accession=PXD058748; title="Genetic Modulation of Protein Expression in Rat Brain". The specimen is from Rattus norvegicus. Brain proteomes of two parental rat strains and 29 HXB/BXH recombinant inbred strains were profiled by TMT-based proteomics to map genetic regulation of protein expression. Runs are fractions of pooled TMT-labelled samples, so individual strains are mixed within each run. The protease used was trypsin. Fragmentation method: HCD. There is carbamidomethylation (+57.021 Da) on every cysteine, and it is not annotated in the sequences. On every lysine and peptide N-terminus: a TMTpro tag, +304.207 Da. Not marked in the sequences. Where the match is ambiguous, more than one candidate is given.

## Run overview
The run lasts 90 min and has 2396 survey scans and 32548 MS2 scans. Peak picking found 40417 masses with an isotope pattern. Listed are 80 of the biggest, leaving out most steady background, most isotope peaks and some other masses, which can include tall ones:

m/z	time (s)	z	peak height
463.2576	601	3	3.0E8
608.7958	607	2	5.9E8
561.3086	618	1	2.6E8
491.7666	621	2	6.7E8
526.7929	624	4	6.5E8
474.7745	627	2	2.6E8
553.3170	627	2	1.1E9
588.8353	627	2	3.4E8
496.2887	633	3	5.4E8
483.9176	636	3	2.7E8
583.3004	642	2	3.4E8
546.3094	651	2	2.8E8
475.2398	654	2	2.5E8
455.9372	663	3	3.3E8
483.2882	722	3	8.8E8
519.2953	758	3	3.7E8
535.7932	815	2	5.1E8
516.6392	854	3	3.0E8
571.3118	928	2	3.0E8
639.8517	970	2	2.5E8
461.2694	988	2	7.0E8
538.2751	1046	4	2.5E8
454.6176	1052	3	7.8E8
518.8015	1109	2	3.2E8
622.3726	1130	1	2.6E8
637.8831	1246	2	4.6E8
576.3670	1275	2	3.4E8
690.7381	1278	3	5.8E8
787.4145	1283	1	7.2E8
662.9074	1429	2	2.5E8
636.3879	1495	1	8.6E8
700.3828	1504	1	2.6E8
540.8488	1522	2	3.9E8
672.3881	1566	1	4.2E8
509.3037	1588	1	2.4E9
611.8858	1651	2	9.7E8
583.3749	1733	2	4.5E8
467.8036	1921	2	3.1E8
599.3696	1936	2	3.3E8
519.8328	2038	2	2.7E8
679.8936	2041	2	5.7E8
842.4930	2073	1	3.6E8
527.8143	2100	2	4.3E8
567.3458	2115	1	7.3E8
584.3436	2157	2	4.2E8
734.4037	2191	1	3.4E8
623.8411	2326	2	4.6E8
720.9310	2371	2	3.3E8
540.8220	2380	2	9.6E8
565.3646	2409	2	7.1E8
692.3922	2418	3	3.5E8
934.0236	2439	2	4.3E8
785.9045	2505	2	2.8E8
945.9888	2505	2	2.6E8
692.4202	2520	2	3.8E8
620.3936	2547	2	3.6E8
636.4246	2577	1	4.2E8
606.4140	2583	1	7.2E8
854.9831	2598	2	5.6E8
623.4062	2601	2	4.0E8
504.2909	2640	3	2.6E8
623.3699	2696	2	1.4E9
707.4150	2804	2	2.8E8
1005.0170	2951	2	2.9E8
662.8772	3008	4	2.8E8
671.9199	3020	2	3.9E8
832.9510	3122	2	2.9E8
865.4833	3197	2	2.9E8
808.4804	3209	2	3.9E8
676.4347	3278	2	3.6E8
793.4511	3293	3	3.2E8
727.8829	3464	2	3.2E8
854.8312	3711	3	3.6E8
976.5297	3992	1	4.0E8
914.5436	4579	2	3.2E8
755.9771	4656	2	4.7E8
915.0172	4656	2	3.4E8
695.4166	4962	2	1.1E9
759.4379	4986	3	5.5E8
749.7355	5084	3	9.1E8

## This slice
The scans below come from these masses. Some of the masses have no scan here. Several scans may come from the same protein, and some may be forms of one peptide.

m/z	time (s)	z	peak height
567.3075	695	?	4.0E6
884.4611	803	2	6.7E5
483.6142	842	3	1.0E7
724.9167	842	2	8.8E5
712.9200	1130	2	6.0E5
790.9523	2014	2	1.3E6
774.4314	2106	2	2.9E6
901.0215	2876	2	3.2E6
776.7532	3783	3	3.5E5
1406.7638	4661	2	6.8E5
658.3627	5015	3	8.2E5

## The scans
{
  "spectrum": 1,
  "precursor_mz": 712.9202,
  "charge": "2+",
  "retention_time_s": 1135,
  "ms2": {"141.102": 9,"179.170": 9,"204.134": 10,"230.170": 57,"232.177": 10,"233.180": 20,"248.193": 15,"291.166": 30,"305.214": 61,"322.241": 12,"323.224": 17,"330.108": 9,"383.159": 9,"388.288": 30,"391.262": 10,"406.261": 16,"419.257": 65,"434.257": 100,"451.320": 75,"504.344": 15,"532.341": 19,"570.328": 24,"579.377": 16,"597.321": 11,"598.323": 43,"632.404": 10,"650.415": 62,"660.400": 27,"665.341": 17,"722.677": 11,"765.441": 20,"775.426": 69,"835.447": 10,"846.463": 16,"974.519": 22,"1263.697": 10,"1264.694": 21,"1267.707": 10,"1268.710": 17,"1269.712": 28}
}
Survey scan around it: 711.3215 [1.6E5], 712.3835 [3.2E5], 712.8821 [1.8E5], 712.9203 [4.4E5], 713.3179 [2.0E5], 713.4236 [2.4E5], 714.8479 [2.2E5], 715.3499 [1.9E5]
Fragment assignments: 451.32 -> y1 | 775.43 -> b4 | 419.26 -> b1 | 650.42 -> y3 | 305.21 -> whole tag | 660.40 -> b3 | 974.52 -> b6 | 765.44 -> y4 | 532.34 -> b2 | 579.38 -> y2 | 846.46 -> b5 | 504.34 -> a2 | 632.40 -> a3 | 391.26 -> a1
Proposed sequence: NLQDAQK (prob. 90%)
From: Semaphorin-5A (Sema5a, D3ZTD8)

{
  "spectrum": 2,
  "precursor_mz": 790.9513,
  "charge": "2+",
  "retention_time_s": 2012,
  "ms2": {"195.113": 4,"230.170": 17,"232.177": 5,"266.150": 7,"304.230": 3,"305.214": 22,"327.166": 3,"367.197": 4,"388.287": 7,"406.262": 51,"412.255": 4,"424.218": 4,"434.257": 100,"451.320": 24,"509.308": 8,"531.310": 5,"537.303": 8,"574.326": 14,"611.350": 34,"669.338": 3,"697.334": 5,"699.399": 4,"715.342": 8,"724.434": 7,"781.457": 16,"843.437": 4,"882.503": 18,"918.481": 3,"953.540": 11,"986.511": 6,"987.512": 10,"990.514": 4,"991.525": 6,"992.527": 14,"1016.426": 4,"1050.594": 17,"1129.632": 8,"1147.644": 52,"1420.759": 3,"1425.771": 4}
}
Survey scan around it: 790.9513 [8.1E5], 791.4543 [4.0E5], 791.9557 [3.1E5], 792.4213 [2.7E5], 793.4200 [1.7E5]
Fragment assignments: 434.26 -> b1 | 1147.64 -> y8 | 406.26 -> a1 | 611.35 -> y2 | 451.32 -> y1 | 305.21 -> whole tag | 882.50 -> y5 | 1050.59 -> y7 | 781.46 -> y4 | 574.33 -> y8^2+ | 953.54 -> y6 | 1129.63 -> y8-H2O | 537.30 -> internal PPATGL | 266.15 -> internal PPA | 724.43 -> y3 | 531.31 -> b2 | 699.40 -> b4 | 195.11 -> internal PP | 367.20 -> internal PPAT | 424.22 -> internal PPATG | 327.17 -> internal PATG
Proposed sequence: EPPATGLCK (prob. 99%)
From: IQ motif and Sec7 domain ArfGEF 2 (Iqsec2, A0A8I6GKX8)

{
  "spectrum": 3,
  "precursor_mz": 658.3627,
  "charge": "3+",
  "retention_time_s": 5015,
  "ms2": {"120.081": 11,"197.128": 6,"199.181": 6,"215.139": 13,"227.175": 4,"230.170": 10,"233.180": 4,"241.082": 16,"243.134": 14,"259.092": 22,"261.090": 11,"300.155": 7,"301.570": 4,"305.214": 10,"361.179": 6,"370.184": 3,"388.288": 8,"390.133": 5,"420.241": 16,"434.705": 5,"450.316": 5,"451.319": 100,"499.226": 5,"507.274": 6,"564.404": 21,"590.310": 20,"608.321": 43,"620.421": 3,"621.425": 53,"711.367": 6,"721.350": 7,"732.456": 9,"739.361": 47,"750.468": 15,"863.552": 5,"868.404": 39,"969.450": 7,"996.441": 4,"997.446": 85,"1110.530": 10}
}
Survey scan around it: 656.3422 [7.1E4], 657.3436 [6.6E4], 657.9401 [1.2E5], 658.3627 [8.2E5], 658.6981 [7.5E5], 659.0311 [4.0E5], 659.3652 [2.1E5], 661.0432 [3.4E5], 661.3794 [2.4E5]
Fragment assignments: 451.32 -> y1 | 997.45 -> b6 | 621.43 -> y3 | 739.36 -> b4 | 608.32 -> b3 | 868.40 -> b5 | 259.09 -> internal EE | 564.40 -> y2 | 590.31 -> b3-H2O | 241.08 -> internal EE-H2O | 420.24 -> b1 | 750.47 -> y4 | 243.13 -> internal EI | 215.14 -> internal EI-CO | 261.09 -> internal ME | 305.21 -> whole tag | 1110.53 -> b7 | 732.46 -> y4-H2O | 969.45 -> a6 | 300.16 -> internal LEG | 721.35 -> b4-H2O | 711.37 -> a4 | 199.18 -> internal IL-CO | 507.27 -> b2 | 863.55 -> y5 | 390.13 -> internal MEE | 227.18 -> internal IL
Proposed sequence: DSTMEEILEGLK (prob. 99%)
From: Serine protease inhibitor A3L (Serpina3l, P05544)

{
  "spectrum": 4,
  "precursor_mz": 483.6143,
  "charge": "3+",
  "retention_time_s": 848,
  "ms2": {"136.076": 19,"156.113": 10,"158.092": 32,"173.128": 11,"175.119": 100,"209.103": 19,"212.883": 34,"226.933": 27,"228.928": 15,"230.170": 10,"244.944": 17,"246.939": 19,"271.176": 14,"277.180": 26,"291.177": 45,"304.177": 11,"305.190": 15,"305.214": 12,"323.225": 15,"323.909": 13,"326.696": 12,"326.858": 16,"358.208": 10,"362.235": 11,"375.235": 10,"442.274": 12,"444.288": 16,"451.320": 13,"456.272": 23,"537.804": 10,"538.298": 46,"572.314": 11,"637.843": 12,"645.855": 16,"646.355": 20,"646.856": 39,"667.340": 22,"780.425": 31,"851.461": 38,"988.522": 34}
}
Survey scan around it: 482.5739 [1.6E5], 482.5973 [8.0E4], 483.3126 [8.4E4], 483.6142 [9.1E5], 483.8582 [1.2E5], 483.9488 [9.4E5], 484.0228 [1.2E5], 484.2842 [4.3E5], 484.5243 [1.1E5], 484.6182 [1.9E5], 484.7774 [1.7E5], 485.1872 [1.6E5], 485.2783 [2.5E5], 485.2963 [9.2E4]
Fragment assignments: 175.12 -> y1 | 538.30 -> y4 | 291.18 -> b2-NH3^2+ | 851.46 -> y7 | 988.52 -> y8 | 158.09 -> y1-NH3 | 780.43 -> y6 | 456.27 -> b5^2+ | 667.34 -> y5 | 209.10 -> internal HA | 136.08 -> immonium Y | 271.18 -> y2-NH3 | 305.21 -> whole tag | 326.70 -> b3-NH3^2+ | 572.31 -> b7-H2O^2+ | 375.24 -> y3 | 358.21 -> y3-NH3 | 537.80 -> b6^2+
Proposed sequence: RHALEYSLR (prob. 99%)
From: Limbic system-associated membrane protein (Lsamp, Q62813)

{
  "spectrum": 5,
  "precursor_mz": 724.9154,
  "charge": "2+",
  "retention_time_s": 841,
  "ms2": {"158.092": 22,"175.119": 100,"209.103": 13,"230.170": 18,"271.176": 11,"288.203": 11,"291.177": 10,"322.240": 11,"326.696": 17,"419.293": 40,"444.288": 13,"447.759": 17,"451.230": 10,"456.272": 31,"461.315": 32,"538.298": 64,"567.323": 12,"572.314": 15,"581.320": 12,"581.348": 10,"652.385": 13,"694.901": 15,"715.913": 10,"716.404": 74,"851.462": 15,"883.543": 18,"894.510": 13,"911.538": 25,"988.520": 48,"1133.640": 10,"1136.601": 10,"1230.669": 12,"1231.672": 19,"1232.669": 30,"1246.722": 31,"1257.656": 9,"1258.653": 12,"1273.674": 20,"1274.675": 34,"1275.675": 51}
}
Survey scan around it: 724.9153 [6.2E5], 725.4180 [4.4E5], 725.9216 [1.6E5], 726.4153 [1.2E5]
The same neutral mass as scan 4, in a different charge state and at about the same time. Shared peaks include that scan's b5^2+, y1, y4, y7 and y8.
Fragment assignments: 175.12 -> y1 | 716.40 -> p-NH3^2+ | 538.30 -> y4 | 988.52 -> y8 | 461.32 -> b1 | 456.27 -> b5^2+ | 911.54 -> b5 | 158.09 -> y1-NH3 | 883.54 -> a5 | 447.76 -> b5-NH3^2+ | 851.46 -> y7 | 572.31 -> b7-H2O^2+ | 652.39 -> b3-NH3 | 894.51 -> b5-NH3 | 209.10 -> internal HA | 581.32 -> b7^2+ | 288.20 -> y2 | 271.18 -> y2-NH3 | 581.35 -> b2-NH3 | 451.23 -> internal HALE | 715.91 -> p-H2O^2+
Proposed sequence: RHALEYSLR (prob. 99%)
From: Limbic system-associated membrane protein (Lsamp, Q62813)

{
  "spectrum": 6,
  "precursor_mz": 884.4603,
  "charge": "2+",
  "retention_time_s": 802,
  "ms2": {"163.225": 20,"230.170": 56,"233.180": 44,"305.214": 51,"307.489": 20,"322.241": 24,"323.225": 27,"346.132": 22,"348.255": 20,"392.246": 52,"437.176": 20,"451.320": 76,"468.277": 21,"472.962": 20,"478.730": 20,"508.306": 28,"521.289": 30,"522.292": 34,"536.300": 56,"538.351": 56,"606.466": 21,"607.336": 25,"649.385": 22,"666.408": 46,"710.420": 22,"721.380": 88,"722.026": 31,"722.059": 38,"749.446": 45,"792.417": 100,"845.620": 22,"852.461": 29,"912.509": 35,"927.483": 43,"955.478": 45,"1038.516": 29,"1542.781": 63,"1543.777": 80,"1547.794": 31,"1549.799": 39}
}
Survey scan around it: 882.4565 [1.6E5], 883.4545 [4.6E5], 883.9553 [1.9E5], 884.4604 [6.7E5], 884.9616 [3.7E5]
Fragment assignments: 792.42 -> b6 | 721.38 -> b5 | 451.32 -> y1 | 538.35 -> y2 | 536.30 -> b3 | 392.25 -> b1 | 305.21 -> whole tag | 666.41 -> y3 | 955.48 -> b7 | 749.45 -> y4-CH4SO | 927.48 -> a7 | 912.51 -> y5-CH4SO | 1038.52 -> b8-CH4SO | 852.46 -> p-CH4SO^2+ | 508.31 -> a3 | 607.34 -> b4 | 649.39 -> y3-NH3
Proposed sequence: SGSANAYM[Oxidation]QSK (prob. 99%)
From: A-type voltage-gated potassium channel KCND2 (Kcnd2, Q63881)

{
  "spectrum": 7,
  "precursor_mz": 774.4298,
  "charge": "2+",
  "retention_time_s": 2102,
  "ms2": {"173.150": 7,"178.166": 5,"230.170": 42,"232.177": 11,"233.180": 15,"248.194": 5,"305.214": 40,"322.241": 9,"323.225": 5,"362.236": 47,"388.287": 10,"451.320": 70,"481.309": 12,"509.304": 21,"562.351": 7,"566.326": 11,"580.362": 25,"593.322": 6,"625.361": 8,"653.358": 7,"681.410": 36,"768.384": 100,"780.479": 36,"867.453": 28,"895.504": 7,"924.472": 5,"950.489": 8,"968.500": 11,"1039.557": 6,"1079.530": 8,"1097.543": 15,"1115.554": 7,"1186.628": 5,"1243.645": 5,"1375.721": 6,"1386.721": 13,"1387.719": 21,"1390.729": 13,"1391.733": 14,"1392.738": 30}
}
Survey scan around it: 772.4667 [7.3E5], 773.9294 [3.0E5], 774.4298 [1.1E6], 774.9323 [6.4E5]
Fragment assignments: 768.38 -> b5 | 451.32 -> y1 | 362.24 -> b1 | 305.21 -> whole tag | 681.41 -> y3 | 780.48 -> y4 | 867.45 -> b6 | 580.36 -> y2 | 509.30 -> b2 | 1097.54 -> b8 | 481.31 -> a2 | 968.50 -> b7 | 566.33 -> b3 | 1079.53 -> b8-H2O | 950.49 -> b7-H2O | 625.36 -> a4 | 653.36 -> b4 | 562.35 -> y2-H2O | 895.50 -> y5 | 1039.56 -> y7 | 1186.63 -> y8
Proposed sequence: GFGSDVTEK (prob. 99%)
From: ethanolamine kinase (Etnk1, A6IMX1)

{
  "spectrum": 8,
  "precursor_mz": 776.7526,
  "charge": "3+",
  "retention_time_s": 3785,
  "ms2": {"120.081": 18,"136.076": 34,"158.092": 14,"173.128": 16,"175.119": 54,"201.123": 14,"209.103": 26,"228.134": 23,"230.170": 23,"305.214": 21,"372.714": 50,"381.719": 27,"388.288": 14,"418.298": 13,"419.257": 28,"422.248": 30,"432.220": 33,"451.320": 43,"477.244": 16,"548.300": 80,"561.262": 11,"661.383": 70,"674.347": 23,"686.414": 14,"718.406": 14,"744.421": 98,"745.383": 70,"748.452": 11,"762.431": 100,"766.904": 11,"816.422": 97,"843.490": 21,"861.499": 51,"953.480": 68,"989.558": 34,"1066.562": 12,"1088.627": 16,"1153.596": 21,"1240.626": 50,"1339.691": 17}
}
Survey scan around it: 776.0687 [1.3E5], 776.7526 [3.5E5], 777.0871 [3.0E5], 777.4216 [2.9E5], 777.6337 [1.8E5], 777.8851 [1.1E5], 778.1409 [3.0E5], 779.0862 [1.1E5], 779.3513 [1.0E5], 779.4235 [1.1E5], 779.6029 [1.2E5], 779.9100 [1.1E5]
Fragment assignments: 762.43 -> b4 | 744.42 -> b4-H2O | 816.42 -> y7 | 548.30 -> b2 | 661.38 -> b3 | 745.38 -> y6 | 953.48 -> y8 | 175.12 -> y1 | 861.50 -> b5 | 1240.63 -> y11 | 989.56 -> b6 | 432.22 -> y3 | 419.26 -> b1 | 209.10 -> internal HA | 228.13 -> internal VQ | 674.35 -> y5 | 843.49 -> b5-H2O | 305.21 -> whole tag | 1153.60 -> y10 | 1339.69 -> y12 | 1088.63 -> b7 | 173.13 -> internal TV-CO | 477.24 -> y8^2+ | 201.12 -> internal TV | 158.09 -> y1-NH3 | 1066.56 -> y9 | 561.26 -> y4
Proposed sequence: NELTVQVSSLHAALEQER (prob. 99%)
From: G kinase-anchoring protein 1 (Gkap1, Q5XIG5)

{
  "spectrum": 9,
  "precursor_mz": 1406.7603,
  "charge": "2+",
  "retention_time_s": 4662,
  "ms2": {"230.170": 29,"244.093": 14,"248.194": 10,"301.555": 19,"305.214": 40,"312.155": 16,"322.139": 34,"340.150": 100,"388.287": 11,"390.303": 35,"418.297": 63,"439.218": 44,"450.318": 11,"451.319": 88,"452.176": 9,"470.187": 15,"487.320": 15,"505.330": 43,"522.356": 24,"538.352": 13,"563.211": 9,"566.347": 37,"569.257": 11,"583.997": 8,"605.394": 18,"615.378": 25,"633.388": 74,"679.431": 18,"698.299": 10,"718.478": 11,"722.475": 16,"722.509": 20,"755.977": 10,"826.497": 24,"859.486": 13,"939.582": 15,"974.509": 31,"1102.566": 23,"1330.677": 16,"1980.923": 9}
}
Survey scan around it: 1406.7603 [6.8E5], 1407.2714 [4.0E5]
Fragment assignments: 451.32 -> y1 | 633.39 -> b3 | 418.30 -> b1 | 505.33 -> b2 | 305.21 -> whole tag | 566.35 -> y2 | 390.30 -> a1 | 974.51 -> b6 | 615.38 -> b3-H2O | 826.50 -> y4 | 1102.57 -> b7 | 605.39 -> a3 | 679.43 -> y3 | 1330.68 -> b9 | 487.32 -> b2-H2O | 939.58 -> y5 | 470.19 -> internal QPED | 244.09 -> internal DQ | 859.49 -> b5 | 569.26 -> internal PEDQV | 698.30 -> internal PEDQVE
Proposed sequence: LSQPEDQVEINTGSALFIDK (prob. 99%)
From: Serine protease inhibitor A3L (Serpina3l, P05544)

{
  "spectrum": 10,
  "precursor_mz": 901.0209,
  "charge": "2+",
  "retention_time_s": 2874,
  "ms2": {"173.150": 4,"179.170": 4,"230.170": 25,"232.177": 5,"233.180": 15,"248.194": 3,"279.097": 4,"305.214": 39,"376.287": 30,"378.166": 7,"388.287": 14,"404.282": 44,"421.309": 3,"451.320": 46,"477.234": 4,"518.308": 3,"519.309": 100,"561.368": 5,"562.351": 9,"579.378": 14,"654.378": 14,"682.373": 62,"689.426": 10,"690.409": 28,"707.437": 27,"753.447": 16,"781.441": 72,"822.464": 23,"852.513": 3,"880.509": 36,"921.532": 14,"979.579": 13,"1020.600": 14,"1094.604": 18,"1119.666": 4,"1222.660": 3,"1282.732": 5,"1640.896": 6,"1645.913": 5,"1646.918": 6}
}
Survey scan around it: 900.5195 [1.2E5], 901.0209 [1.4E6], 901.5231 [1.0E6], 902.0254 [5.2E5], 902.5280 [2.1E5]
Fragment assignments: 519.31 -> b2 | 781.44 -> b4 | 682.37 -> b3 | 451.32 -> y1 | 404.28 -> b1 | 305.21 -> whole tag | 880.51 -> b5 | 376.29 -> a1 | 690.41 -> y3-NH3 | 707.44 -> y3 | 822.46 -> y4 | 1094.60 -> b7 | 753.45 -> a4 | 921.53 -> y5 | 579.38 -> y2 | 1020.60 -> y6 | 654.38 -> a3 | 979.58 -> b6 | 689.43 -> y3-H2O | 562.35 -> y2-NH3 | 378.17 -> internal DYV | 561.37 -> y2-H2O | 1282.73 -> y8 | 1119.67 -> y7 | 279.10 -> internal DY | 477.23 -> internal DYVV | 1222.66 -> b8 | 852.51 -> a5
Proposed sequence: VDYVVVDQQK (prob. 99%)
From: GRB2-associated binding protein 1 (Gab1, A0ABK0M2Z7)

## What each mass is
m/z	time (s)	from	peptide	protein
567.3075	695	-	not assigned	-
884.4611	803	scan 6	SGSANAYM[Oxidation]QSK	Kcnd2
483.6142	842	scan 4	RHALEYSLR	Lsamp
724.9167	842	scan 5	RHALEYSLR	Lsamp
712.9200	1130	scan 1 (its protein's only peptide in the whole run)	NLQDAQK	Sema5a (rests on one peptide)
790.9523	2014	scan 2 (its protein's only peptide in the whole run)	EPPATGLCK	Iqsec2 (rests on one peptide)
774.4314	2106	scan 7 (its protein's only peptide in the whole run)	GFGSDVTEK	Etnk1 (rests on one peptide)
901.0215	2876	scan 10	VDYVVVDQQK	Gab1
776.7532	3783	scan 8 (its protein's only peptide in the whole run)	NELTVQVSSLHAALEQER	Gkap1 (rests on one peptide)
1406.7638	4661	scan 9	LSQPEDQVEINTGSALFIDK	Serpina3l
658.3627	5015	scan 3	DSTMEEILEGLK	Serpina3l

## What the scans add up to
- Scans 3 and 9: 2 peptides of Serine protease inhibitor A3L (Serpina3l, P05544). These scans cover residues 89-100 and 122-141 of its 413 residues.